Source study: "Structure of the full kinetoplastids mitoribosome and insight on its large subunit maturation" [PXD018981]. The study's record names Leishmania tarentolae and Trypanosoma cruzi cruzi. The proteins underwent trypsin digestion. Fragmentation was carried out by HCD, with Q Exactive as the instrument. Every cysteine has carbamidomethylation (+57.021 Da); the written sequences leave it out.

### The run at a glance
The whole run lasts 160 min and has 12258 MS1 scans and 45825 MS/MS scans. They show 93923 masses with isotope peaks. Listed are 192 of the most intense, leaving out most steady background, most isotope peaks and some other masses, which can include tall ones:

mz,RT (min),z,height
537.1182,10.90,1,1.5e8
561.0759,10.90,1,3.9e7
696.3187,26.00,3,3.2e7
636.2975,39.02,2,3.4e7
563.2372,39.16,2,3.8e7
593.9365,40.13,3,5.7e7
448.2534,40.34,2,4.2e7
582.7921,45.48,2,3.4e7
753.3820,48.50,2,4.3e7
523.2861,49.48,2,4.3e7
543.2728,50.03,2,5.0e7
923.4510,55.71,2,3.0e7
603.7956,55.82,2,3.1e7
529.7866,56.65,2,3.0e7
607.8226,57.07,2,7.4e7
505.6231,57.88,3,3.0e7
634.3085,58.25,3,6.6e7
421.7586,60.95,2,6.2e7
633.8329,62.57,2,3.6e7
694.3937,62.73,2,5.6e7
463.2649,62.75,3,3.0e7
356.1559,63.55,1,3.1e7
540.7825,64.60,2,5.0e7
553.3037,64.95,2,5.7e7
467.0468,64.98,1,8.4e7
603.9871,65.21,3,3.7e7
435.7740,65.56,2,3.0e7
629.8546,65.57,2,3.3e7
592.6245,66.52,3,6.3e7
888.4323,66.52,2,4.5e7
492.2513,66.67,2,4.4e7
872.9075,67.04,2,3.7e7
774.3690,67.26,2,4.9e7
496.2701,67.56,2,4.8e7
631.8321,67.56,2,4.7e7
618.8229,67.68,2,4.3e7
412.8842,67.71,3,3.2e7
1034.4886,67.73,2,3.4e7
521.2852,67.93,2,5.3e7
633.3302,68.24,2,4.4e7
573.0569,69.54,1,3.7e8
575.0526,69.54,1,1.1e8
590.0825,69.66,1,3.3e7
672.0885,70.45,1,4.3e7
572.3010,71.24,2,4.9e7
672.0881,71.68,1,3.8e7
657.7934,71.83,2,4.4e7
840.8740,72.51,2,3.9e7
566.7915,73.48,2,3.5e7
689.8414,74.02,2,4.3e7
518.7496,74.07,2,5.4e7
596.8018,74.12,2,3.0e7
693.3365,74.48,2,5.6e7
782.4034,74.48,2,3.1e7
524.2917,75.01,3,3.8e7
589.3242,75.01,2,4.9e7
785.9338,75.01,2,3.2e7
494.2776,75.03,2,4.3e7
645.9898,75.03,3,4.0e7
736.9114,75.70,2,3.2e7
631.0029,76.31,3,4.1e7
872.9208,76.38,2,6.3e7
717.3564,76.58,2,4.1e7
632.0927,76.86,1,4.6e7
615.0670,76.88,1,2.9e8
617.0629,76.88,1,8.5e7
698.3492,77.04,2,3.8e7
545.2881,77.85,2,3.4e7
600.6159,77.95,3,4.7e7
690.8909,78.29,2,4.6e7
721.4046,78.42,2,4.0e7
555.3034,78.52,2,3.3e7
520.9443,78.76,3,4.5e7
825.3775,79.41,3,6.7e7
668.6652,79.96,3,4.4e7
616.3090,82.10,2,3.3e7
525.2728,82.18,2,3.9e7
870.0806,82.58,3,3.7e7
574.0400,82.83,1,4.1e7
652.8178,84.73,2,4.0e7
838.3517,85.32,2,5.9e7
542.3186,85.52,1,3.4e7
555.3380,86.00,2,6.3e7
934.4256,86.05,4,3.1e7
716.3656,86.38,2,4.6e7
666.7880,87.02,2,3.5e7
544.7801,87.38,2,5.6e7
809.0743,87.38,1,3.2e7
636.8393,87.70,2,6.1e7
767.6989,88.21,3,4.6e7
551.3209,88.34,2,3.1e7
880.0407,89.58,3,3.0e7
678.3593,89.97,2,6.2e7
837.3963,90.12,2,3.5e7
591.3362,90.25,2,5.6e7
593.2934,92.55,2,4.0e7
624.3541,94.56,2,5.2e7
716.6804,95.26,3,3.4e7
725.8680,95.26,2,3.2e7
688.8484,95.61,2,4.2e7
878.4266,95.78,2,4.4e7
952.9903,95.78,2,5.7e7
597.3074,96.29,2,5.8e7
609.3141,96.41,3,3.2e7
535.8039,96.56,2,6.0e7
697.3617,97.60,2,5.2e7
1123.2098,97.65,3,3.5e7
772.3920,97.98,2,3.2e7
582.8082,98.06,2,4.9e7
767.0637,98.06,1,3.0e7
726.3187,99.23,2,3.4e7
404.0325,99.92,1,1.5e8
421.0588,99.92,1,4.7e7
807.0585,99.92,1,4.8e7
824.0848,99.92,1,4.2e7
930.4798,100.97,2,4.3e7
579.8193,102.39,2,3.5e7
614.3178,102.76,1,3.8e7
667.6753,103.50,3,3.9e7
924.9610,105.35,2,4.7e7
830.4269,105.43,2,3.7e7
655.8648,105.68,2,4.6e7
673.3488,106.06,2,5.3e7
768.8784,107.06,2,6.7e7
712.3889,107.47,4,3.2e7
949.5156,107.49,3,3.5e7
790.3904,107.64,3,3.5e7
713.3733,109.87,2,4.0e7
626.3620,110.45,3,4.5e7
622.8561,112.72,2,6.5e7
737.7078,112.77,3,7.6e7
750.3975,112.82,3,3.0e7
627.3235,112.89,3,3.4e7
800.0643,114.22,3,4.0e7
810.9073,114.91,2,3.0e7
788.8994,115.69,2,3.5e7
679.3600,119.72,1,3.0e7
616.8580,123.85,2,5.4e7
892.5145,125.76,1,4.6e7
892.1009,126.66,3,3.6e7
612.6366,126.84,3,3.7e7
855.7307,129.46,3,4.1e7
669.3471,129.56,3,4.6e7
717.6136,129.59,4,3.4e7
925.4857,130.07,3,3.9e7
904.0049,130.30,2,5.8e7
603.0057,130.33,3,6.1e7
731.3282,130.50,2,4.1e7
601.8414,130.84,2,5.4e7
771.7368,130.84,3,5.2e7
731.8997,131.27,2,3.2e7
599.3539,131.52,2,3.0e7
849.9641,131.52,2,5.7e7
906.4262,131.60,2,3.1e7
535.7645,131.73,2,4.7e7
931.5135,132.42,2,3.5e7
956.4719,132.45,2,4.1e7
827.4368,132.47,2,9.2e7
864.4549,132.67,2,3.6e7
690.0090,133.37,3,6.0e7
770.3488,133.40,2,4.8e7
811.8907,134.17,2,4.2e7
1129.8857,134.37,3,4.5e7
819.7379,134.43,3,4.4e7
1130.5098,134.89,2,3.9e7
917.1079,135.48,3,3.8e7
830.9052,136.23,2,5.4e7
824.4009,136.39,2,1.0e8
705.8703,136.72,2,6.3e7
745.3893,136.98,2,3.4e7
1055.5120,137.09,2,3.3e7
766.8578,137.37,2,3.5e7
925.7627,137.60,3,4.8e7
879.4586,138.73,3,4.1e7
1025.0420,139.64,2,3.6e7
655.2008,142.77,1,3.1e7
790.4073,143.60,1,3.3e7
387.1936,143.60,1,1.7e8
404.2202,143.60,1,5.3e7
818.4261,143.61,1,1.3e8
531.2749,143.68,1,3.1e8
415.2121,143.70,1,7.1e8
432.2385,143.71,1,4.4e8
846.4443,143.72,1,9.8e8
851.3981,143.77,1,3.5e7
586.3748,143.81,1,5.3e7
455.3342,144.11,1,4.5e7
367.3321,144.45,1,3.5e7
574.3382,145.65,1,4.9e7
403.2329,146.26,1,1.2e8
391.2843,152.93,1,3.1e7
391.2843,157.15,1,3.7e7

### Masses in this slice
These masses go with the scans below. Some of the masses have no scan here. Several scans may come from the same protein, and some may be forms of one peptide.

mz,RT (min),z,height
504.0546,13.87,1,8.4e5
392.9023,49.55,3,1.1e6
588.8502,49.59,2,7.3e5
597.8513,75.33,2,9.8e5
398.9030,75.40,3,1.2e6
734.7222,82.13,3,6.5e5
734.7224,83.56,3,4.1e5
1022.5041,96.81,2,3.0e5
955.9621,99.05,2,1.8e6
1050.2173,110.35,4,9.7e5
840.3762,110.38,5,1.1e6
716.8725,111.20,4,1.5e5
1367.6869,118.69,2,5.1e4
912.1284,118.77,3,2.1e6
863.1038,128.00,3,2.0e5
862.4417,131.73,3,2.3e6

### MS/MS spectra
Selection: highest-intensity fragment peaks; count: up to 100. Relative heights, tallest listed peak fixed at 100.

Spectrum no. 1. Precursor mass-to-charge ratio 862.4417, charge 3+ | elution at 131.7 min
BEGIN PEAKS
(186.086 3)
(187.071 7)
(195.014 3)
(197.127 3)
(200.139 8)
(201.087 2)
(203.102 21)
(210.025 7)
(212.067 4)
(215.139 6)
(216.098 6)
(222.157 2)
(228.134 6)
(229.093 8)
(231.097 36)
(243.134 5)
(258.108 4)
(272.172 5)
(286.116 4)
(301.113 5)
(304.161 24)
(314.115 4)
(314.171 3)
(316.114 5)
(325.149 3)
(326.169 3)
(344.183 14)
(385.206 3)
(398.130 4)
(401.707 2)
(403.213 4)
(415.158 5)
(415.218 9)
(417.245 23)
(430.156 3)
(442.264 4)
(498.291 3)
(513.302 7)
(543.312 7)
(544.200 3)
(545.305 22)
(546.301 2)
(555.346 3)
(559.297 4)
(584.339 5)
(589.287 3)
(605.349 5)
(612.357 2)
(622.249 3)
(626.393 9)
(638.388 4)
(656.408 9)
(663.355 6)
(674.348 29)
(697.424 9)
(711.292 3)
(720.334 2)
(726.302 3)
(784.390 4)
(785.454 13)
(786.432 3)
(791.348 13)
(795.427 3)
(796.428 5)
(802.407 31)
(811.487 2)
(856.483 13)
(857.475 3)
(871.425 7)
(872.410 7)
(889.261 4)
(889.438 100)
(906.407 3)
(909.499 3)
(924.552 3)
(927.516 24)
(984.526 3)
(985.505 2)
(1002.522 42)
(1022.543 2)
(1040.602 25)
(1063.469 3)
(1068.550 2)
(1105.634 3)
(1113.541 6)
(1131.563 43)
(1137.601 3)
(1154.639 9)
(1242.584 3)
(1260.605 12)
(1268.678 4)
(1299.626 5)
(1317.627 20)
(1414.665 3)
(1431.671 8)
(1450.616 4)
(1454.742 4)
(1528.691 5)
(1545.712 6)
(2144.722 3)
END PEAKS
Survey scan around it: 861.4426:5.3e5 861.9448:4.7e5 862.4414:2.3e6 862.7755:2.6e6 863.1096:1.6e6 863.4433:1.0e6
Assignment: TEIAKLEAALNNGEELSQEQLER - very high, 99%
Peaks accounted for:
187.071,internal GE
200.139,internal AK
201.087,internal EA
203.102,a2
215.139,internal EI-CO
216.098,internal SQ
228.134,internal LN
229.093,internal NN
231.097,b2
243.134,internal EI
258.108,internal QE
286.116,internal NNG
301.113,internal NGE
304.161,y2
314.171,internal EIA
316.114,internal GEE
326.169,b3-H2O
344.183,b3
385.206,internal LEAA
401.707,y6 2+
415.158,internal NNGE
415.218,b4
417.245,y3
430.156,internal NGEE
442.264,internal EIAK
543.312,b5
545.305,y4
638.388,b6-H2O
663.355,b13 2+
674.348,y5
784.390,y6-H2O
802.407,y6
856.483,b8
871.425,y7-H2O
872.410,y7-NH3
889.438,y7
909.499,b9-H2O
927.516,b9
985.505,y8-NH3
1002.522,y8
1040.602,b10
1113.541,y9-H2O
1131.563,y9
1137.601,b11-NH3
1154.639,b11
1242.584,y10-H2O
1260.605,y10
1268.678,b12
1299.626,y11-H2O
1317.627,y11
1431.671,y12
1454.742,b14
1528.691,y13-NH3
1545.712,y13

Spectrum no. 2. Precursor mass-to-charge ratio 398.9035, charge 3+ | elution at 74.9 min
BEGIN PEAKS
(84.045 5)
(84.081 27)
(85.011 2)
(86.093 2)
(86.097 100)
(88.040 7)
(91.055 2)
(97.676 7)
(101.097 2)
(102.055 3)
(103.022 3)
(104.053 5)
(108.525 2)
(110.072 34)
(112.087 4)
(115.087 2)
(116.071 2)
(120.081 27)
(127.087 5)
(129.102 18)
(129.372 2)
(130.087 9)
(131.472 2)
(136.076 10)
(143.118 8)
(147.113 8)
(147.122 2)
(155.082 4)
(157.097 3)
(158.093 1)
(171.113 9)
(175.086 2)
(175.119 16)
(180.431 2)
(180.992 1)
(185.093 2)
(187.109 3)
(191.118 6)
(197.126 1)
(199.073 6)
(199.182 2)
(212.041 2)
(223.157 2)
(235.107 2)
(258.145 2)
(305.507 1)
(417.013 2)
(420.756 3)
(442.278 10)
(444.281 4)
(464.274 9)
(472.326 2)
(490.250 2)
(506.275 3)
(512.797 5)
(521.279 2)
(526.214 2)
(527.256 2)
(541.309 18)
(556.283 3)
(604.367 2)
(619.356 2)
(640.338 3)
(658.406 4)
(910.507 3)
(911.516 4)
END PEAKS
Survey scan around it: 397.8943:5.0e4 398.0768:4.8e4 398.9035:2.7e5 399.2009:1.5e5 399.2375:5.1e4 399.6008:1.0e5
Assignment: LGPSERLPGLR - very high, 99%
Peaks accounted for:
84.045,imm(E-H2O)
86.097,imm(L/I)
102.055,imm(E)
112.087,imm(R-NH3)
127.087,internal GP-CO
143.118,a2
155.082,internal GP
157.097,internal PS-CO
158.093,y1-NH3
171.113,b2
175.119,y1
185.093,internal PS
420.756,y7 2+
442.278,y4
464.274,y8 2+
512.797,y9 2+
541.309,y10 2+
640.338,b6
910.507,y8-NH3

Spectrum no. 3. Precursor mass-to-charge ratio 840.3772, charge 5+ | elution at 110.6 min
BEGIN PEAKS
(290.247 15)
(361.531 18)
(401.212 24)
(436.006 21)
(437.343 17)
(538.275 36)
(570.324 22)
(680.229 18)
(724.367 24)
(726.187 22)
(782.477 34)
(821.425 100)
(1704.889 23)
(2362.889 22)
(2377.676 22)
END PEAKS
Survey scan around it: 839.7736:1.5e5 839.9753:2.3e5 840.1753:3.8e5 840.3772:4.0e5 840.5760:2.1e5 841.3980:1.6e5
Assignment: LVAQEKLPFSYTAEKEEADMDDDTDGDNDMPSVHEPR as its M+3 isotope - low, 60%
Peaks accounted for:
401.212,y3
538.275,y4
724.367,y6
782.477,b7
821.425,y7

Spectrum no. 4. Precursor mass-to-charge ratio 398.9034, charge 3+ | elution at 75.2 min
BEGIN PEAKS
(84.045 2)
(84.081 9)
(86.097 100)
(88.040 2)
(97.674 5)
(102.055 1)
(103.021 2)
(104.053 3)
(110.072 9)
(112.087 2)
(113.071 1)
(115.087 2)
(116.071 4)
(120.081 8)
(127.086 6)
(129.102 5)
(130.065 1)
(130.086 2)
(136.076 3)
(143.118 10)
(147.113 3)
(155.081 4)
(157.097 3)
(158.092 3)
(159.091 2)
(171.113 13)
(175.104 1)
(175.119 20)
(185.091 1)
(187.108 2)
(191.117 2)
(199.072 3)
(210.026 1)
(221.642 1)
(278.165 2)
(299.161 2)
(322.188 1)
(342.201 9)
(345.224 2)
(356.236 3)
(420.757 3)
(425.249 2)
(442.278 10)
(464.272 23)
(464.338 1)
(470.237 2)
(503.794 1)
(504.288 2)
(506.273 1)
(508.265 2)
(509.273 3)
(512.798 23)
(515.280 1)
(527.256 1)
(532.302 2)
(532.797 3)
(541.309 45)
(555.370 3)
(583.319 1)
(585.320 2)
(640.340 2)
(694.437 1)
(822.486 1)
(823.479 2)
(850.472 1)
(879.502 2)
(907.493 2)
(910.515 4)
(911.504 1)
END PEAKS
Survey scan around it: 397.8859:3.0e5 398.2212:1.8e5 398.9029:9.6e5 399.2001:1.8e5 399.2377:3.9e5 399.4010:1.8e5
The same precursor as scan 2 and at about the same time. Shared peaks include that scan's b2, b6, y1, y4, y7 2+, y8 2+, y9 2+ and y10 2+.
Assignment: LGPSERLPGLR - very high, 99%
Peaks accounted for:
84.045,imm(E-H2O)
86.097,imm(L/I)
102.055,imm(E)
112.087,imm(R-NH3)
127.086,internal GP-CO
143.118,a2
155.081,internal GP
157.097,internal PS-CO
158.092,y1-NH3
171.113,b2
175.119,y1
185.091,internal PS
221.642,y4 2+
342.201,y9 3+
345.224,y3
356.236,y6 2+
420.757,y7 2+
425.249,y4-NH3
442.278,y4
464.272,y8 2+
470.237,internal PSER
503.794,y9-H2O 2+
504.288,y9-NH3 2+
512.798,y9 2+
532.302,y10-H2O 2+
532.797,y10-NH3 2+
541.309,y10 2+
583.319,internal PSERL
640.340,b6
694.437,y6-NH3
822.486,a8
823.479,y7-NH3
850.472,b8
879.502,a9
907.493,b9
910.515,y8-NH3

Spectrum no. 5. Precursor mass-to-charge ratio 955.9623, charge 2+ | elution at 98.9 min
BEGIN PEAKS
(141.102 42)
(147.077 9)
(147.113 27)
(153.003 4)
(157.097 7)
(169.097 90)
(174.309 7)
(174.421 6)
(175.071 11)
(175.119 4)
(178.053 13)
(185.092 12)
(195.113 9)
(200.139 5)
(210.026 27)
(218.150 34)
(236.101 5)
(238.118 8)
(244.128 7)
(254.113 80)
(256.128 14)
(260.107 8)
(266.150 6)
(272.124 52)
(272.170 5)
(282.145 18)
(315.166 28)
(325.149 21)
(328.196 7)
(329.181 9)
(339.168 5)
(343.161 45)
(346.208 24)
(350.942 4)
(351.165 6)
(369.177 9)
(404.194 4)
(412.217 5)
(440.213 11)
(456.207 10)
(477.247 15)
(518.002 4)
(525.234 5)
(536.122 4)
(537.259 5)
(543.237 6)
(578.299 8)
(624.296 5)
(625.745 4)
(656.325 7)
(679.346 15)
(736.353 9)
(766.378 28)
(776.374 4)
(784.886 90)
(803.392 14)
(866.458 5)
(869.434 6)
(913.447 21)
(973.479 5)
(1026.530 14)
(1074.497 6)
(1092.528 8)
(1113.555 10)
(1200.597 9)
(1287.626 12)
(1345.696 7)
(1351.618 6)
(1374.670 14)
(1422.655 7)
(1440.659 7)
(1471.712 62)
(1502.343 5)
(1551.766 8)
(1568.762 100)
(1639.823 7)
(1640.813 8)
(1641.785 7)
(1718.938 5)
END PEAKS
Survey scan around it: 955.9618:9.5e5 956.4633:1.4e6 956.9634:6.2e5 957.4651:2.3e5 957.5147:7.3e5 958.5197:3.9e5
Assignment: SSPAPPSSSSLFSTTMQAK - very high, 99%
Peaks accounted for:
141.102,internal PA-CO
147.077,a2
147.113,y1
157.097,internal SP-CO
169.097,internal PA
175.071,b2
185.092,internal SP
195.113,internal PP
200.139,y2-H2O
218.150,y2
238.118,internal SPA-H2O
244.128,a3
254.113,b3-H2O
256.128,internal SPA
260.107,internal MQ
266.150,internal PAP
272.124,b3
282.145,internal PPS
315.166,a4
325.149,b4-H2O
328.196,y3-H2O
329.181,y3-NH3
343.161,b4
346.208,y3
369.177,internal PPSS
412.217,a5
440.213,b5
456.207,internal PPSSS
477.247,y4
537.259,b6
543.237,internal PPSSSS
578.299,y5
624.296,b7
679.346,y6
736.353,y14 2+
766.378,y7
776.374,y15-NH3 2+
784.886,y15 2+
913.447,y8
1026.530,y9
1113.555,y10
1200.597,y11
1287.626,y12
1374.670,y13
1471.712,y14
1568.762,y15

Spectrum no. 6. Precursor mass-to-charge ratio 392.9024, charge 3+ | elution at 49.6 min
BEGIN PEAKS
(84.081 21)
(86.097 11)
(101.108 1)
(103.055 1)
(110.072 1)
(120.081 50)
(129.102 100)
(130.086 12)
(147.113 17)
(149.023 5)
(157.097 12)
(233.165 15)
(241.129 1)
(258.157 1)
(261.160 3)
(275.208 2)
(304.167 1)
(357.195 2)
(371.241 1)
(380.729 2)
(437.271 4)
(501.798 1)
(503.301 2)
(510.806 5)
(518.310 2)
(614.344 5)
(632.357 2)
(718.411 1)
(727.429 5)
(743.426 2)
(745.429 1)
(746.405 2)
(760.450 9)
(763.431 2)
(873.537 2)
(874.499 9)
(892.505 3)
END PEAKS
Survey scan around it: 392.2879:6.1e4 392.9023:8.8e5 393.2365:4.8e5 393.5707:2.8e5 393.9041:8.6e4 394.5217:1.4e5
Assignment: GVFLTRPMKK - very high, 99%
Peaks accounted for:
84.081,imm(K-NH3)
86.097,imm(L/I)
101.108,imm(K)
120.081,imm(F)
129.102,a2
130.086,y1-NH3
147.113,y1
157.097,b2
233.165,internal FL-CO
258.157,internal TR
261.160,internal FL
275.208,y2
304.167,b3
357.195,internal PMK
371.241,internal LTR
380.729,y6 2+
437.271,y7 2+
501.798,y8-H2O 2+
503.301,y4
510.806,y8 2+
518.310,internal FLTR
743.426,y6-NH3
760.450,y6
873.537,y7

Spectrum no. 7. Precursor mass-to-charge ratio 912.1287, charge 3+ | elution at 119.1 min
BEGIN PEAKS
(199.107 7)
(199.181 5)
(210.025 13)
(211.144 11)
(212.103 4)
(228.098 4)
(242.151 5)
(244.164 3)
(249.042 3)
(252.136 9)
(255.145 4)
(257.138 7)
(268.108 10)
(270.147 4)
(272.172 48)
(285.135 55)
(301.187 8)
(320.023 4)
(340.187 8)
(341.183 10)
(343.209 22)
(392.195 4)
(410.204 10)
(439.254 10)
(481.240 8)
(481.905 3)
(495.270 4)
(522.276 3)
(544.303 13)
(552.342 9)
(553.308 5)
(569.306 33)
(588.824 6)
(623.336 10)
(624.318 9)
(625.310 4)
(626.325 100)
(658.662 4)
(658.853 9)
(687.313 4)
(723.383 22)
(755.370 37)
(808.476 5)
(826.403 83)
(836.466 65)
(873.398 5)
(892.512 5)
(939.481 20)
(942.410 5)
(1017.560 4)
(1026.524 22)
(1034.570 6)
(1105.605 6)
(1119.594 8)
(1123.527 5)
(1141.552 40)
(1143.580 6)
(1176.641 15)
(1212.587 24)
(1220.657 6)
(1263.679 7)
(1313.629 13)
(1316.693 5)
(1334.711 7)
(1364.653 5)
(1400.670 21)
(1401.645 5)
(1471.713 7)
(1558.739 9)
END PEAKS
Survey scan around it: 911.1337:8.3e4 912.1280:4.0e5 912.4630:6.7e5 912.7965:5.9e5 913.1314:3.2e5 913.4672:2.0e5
Assignment: FHPIEVLPTAASASTADSIAEGPEAPR - very high, 99%
Peaks accounted for:
199.107,internal PT
211.144,internal PI
252.136,internal PTA-H2O
255.145,y2-NH3
257.138,a2
270.147,internal PTA
272.172,y2
285.135,b2
340.187,internal PIE
341.183,internal PTAA
343.209,y3
439.254,internal PIEV
495.270,b4
544.303,b10-H2O 2+
552.342,internal PIEVL
553.308,b10 2+
569.306,y5
588.824,b11 2+
623.336,b12-H2O 2+
624.318,b5
626.325,y6
658.853,b13-H2O 2+
723.383,b6
755.370,y7
808.476,a7
826.403,y8
836.466,b7
939.481,y9
1026.524,y10
1034.570,b9
1105.605,b10
1123.527,y11-H2O
1141.552,y11
1176.641,b11
1212.587,y12
1263.679,b12
1313.629,y13
1316.693,b13-H2O
1334.711,b13
1400.670,y14
1471.713,y15
1558.739,y16

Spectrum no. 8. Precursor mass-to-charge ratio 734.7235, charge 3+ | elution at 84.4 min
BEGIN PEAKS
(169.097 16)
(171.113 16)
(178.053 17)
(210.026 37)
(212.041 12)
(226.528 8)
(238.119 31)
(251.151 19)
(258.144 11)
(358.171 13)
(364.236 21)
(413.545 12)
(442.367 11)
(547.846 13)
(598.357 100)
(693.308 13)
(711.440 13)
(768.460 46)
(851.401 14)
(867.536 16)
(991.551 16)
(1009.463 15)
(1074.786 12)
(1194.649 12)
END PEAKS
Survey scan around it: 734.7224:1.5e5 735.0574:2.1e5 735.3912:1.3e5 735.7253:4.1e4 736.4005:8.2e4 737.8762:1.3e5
Assignment: GLQEQHSAGTPASAVGLPPSGLK - high, 90%
Peaks accounted for:
169.097,internal PA
171.113,b2
251.151,y5 2+
258.144,internal SAV
598.357,y6
711.440,y7
768.460,y8
851.401,b8
867.536,y9
1009.463,b10

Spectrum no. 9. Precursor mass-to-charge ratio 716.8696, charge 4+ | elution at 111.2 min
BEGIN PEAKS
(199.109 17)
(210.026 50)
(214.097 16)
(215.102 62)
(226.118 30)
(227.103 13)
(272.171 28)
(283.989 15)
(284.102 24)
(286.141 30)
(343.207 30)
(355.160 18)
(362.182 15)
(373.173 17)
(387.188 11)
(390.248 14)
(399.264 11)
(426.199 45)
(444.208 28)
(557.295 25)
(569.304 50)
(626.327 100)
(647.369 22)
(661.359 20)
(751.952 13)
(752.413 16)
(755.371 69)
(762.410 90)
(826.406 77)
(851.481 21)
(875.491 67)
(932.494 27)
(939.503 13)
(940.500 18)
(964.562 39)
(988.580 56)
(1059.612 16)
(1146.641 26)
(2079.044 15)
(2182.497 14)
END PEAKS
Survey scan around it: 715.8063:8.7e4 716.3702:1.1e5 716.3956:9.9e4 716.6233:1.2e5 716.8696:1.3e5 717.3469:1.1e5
Assignment: KFHPIEVLPTAASASTADSIAEGPEAPR as its M+2 isotope - high, 90%
Peaks accounted for:
272.171,y2
343.207,y3
355.160,internal AEGP
387.188,internal ADSI
569.304,y5
626.327,y6
752.413,b6
755.371,y7
826.406,y8
851.481,b7
939.503,y9
940.500,y9 M+1
964.562,b8

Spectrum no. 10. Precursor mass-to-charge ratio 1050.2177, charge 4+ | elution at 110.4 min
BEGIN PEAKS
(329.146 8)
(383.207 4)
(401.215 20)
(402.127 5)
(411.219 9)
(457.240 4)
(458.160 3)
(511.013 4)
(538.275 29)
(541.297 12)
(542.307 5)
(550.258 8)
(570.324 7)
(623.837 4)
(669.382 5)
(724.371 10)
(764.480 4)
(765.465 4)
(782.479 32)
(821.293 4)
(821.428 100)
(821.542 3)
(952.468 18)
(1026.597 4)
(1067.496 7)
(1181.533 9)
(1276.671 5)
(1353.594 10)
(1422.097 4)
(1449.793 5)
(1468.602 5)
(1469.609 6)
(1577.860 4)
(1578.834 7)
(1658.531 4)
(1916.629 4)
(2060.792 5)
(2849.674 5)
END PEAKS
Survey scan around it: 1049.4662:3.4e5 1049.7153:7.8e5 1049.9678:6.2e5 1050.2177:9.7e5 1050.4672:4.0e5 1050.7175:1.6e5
Assignment: LVAQEKLPFSYTAEKEEADMDDDTDGDNDMPSVHEPR as its M+3 isotope - high, 90%
Peaks accounted for:
329.146,internal AQE
383.207,y3-H2O
401.215,y3
402.127,internal DGDN
411.219,y7 2+
457.240,internal AQEK
538.275,y4
541.297,b5
669.382,b6
724.371,y6
764.480,b7-H2O
765.465,b7-NH3
782.479,b7
821.428,y7
952.468,y8
1026.597,b9
1067.496,y9
1181.533,y10
1353.594,y12
1468.602,y13
1469.609,y13 M+1

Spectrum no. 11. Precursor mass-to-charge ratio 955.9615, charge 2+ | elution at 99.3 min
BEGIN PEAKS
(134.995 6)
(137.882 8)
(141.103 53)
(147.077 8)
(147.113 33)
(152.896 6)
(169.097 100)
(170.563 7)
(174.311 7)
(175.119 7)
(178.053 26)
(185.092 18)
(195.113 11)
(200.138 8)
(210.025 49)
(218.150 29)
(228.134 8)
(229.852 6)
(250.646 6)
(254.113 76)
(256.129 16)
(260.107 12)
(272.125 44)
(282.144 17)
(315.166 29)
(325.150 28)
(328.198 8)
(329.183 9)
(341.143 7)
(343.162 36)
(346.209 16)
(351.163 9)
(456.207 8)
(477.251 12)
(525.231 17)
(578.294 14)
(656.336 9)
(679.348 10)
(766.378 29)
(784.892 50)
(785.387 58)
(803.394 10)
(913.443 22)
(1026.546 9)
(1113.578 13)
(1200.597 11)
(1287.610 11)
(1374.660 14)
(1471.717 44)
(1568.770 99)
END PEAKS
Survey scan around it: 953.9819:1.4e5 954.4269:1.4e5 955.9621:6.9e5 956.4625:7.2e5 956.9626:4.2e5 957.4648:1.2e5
The same precursor as scan 5 and at about the same time. Recurring here: scan 5's y7, y8, y10, y11, y13, y14, y15 and y15 2+.
Assignment: SSPAPPSSSSLFSTTMQAK - very high, 98%
Peaks accounted for:
141.103,internal PA-CO
147.077,a2
147.113,y1
169.097,internal PA
185.092,internal SP
195.113,internal PP
200.138,y2-H2O
218.150,y2
254.113,b3-H2O
256.129,internal SPA
260.107,internal MQ
272.125,b3
282.144,internal PPS
315.166,a4
325.150,b4-H2O
328.198,y3-H2O
329.183,y3-NH3
343.162,b4
346.209,y3
456.207,internal PPSSS
477.251,y4
578.294,y5
679.348,y6
766.378,y7
784.892,y15 2+
785.387,y15 2+ M+1
913.443,y8
1113.578,y10
1200.597,y11
1374.660,y13
1471.717,y14
1568.770,y15

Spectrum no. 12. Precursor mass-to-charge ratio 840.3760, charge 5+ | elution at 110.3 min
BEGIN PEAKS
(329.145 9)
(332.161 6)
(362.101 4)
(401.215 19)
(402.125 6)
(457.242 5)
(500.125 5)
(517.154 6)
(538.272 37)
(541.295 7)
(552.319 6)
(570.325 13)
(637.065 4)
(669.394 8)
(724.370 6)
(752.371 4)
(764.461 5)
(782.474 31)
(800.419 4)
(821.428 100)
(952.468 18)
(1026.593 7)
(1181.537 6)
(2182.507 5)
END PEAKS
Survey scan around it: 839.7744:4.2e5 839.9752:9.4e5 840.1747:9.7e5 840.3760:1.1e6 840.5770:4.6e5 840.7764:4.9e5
Assignment: LVAQEKLPFSYTAEKEEADMDDDTDGDNDMPSVHEPR as its M+3 isotope - high, 90%
Peaks accounted for:
329.145,internal AQE
332.161,internal PFS
362.101,internal DMD
401.215,y3
402.125,internal DGDN
457.242,internal AQEK
538.272,y4
541.295,b5
669.394,b6
724.370,y6
764.461,b7-H2O
782.474,b7
821.428,y7
952.468,y8
1026.593,b9
1181.537,y10

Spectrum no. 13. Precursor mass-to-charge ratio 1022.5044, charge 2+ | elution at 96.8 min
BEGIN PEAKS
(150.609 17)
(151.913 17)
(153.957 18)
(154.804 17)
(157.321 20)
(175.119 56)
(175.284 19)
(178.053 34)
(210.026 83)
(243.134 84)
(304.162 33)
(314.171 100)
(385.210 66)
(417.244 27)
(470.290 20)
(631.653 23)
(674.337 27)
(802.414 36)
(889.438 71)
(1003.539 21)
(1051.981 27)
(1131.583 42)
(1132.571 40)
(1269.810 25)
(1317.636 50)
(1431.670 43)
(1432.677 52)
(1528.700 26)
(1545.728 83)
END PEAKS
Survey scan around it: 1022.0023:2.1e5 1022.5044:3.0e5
Assignment: LEAALNNGEELSQEQLER as its M+1 isotope - very high, 99%
Peaks accounted for:
175.119,y1
243.134,b2
304.162,y2
314.171,b3
385.210,b4
417.244,y3
674.337,y5
802.414,y6
889.438,y7
1131.583,y9
1317.636,y11
1431.670,y12
1432.677,y12 M+1
1528.700,y13-NH3
1545.728,y13

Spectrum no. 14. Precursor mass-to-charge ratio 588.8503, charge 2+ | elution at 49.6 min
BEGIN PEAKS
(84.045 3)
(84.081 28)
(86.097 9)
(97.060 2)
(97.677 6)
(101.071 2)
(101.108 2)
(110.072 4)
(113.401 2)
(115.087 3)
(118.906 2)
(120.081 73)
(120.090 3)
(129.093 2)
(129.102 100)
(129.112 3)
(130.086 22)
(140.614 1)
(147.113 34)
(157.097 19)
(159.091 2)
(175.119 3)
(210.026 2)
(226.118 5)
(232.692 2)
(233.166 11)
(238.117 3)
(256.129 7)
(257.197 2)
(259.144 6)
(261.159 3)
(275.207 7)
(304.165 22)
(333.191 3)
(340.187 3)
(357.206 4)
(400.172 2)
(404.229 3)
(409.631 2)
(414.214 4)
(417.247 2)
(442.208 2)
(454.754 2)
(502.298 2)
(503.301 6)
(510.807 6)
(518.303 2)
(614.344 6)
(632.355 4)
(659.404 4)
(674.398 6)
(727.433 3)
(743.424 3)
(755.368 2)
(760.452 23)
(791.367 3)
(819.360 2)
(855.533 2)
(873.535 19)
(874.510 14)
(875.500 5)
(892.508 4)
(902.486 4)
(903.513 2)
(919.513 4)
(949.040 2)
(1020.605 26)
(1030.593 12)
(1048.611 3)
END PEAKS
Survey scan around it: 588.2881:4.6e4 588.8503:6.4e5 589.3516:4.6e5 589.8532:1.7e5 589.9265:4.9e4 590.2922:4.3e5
Same neutral mass as scan 6, in a different charge state and at about the same time. Shared peaks include that scan's b2, b3, y1, y2, y4, y6, y7 and y8 2+.
Assignment: GVFLTRPMKK - very high, 99%
Peaks accounted for:
84.081,imm(K-NH3)
86.097,imm(L/I)
101.108,imm(K)
120.081,imm(F)
129.102,a2
129.112,imm(R)
130.086,y1-NH3
147.113,y1
157.097,b2
233.166,internal FL-CO
257.197,y2-H2O
261.159,internal FL
275.207,y2
304.165,b3
417.247,b4
502.298,y8-NH3 2+
503.301,y4
510.807,y8 2+
518.303,b5
659.404,y5
674.398,b6
743.424,y6-NH3
760.452,y6
855.533,y7-H2O
873.535,y7
902.486,b8
1020.605,y8
1030.593,b9

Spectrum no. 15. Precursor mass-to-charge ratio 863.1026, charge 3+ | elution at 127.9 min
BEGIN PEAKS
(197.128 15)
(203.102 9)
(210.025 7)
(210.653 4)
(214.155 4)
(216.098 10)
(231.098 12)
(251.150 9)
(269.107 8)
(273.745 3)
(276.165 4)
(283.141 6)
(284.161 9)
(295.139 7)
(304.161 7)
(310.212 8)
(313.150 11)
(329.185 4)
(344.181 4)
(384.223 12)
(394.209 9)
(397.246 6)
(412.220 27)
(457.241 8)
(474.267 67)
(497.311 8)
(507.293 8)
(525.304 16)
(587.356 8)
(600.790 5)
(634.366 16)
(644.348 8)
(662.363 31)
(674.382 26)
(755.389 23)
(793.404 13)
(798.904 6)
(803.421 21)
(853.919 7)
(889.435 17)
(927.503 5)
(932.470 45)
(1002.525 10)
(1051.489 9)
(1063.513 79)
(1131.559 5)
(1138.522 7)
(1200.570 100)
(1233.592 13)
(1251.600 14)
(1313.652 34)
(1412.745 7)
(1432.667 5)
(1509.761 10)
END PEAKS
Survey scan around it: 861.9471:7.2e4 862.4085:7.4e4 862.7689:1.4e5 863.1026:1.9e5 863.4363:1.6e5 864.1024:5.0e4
Assignment: TEIAKLEAALNN[Deamidated]GEELSQEQLER as its M+1 isotope - moderate, 75%; alternatively TEIAKLEAALN[Deamidated]NGEELSQEQLER as its M+1 isotope - very low, 5%
Peaks accounted for, taking the likeliest candidate:
203.102,a2
231.098,b2
304.161,y2
344.181,b3
384.223,b7-H2O 2+
525.304,b5-H2O
889.435,y7
927.503,b9
1002.525,y8
1131.559,y9
1432.667,y12

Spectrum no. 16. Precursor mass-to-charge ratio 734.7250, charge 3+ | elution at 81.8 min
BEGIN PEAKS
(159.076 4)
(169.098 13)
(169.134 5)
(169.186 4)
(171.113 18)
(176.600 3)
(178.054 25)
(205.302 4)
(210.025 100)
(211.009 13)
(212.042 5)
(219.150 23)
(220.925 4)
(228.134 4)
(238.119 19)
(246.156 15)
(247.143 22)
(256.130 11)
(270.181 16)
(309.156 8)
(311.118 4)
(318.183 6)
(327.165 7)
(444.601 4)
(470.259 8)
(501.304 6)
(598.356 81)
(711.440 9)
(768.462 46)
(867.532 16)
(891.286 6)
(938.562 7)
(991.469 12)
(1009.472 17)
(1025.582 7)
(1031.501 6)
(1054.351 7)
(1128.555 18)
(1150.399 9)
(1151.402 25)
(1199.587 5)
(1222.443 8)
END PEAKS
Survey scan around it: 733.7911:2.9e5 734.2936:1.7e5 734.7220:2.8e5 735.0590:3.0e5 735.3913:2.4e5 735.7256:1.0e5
The same precursor as scan 8, but 3 min earlier. Shared peaks include that scan's b2, b10, y6, y7, y8 and y9.
Assignment: GLQEQHSAGTPASAVGLPPSGLK - high, 90%
Peaks accounted for:
171.113,b2
228.134,internal AVG
238.119,internal GTP-H2O
256.130,internal GTP
270.181,internal VGL
327.165,internal AGTP
501.304,y5
598.356,y6
711.440,y7
768.462,y8
867.532,y9
938.562,y10
991.469,b10-H2O
1009.472,b10

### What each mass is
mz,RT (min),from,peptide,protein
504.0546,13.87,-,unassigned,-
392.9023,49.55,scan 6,GVFLTRPMKK,SET domain-containing protein (A0A640KFW5)
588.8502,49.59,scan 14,GVFLTRPMKK,SET domain-containing protein (A0A640KFW5)
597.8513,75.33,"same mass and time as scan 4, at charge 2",LGPSERLPGLR,SET domain-containing protein (A0A640KFW5)
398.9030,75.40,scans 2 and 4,LGPSERLPGLR,SET domain-containing protein (A0A640KFW5)
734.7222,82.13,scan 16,GLQEQHSAGTPASAVGLPPSGLK,SET domain-containing protein (A0A640KFW5)
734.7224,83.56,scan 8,GLQEQHSAGTPASAVGLPPSGLK,SET domain-containing protein (A0A640KFW5)
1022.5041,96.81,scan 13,LEAALNNGEELSQEQLER as its M+1 isotope,SET domain-containing protein (A0A640KFW5)
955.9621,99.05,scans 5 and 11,SSPAPPSSSSLFSTTMQAK,SET domain-containing protein (A0A640KFW5)
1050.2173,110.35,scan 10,LVAQEKLPFSYTAEKEEADMDDDTDGDNDMPSVHEPR as its M+3 isotope,SET domain-containing protein (A0A640KFW5)
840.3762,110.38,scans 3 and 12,LVAQEKLPFSYTAEKEEADMDDDTDGDNDMPSVHEPR as its M+3 isotope,SET domain-containing protein (A0A640KFW5)
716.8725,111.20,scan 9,KFHPIEVLPTAASASTADSIAEGPEAPR as its M+2 isotope,SET domain-containing protein (A0A640KFW5)
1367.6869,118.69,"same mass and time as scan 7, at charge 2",FHPIEVLPTAASASTADSIAEGPEAPR,SET domain-containing protein (A0A640KFW5)
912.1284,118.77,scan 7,FHPIEVLPTAASASTADSIAEGPEAPR,SET domain-containing protein (A0A640KFW5)
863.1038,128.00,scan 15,TEIAKLEAALNN[Deamidated]GEELSQEQLER as its M+1 isotope (uncertain),SET domain-containing protein (A0A640KFW5)
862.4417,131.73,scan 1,TEIAKLEAALNNGEELSQEQLER,SET domain-containing protein (A0A640KFW5)

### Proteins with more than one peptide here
- Scans 1, 2, 4, 5, 6, 7, 8, 9, 10, 11, 12, 13, 14, 15 and 16: 9 peptides of SET domain-containing protein (LtaPh_2111400, A0A640KFW5). These scans cover residues 105-123, 129-176, 281-340 and 354-376 of its 751 residues. Scan 3 may belong here too.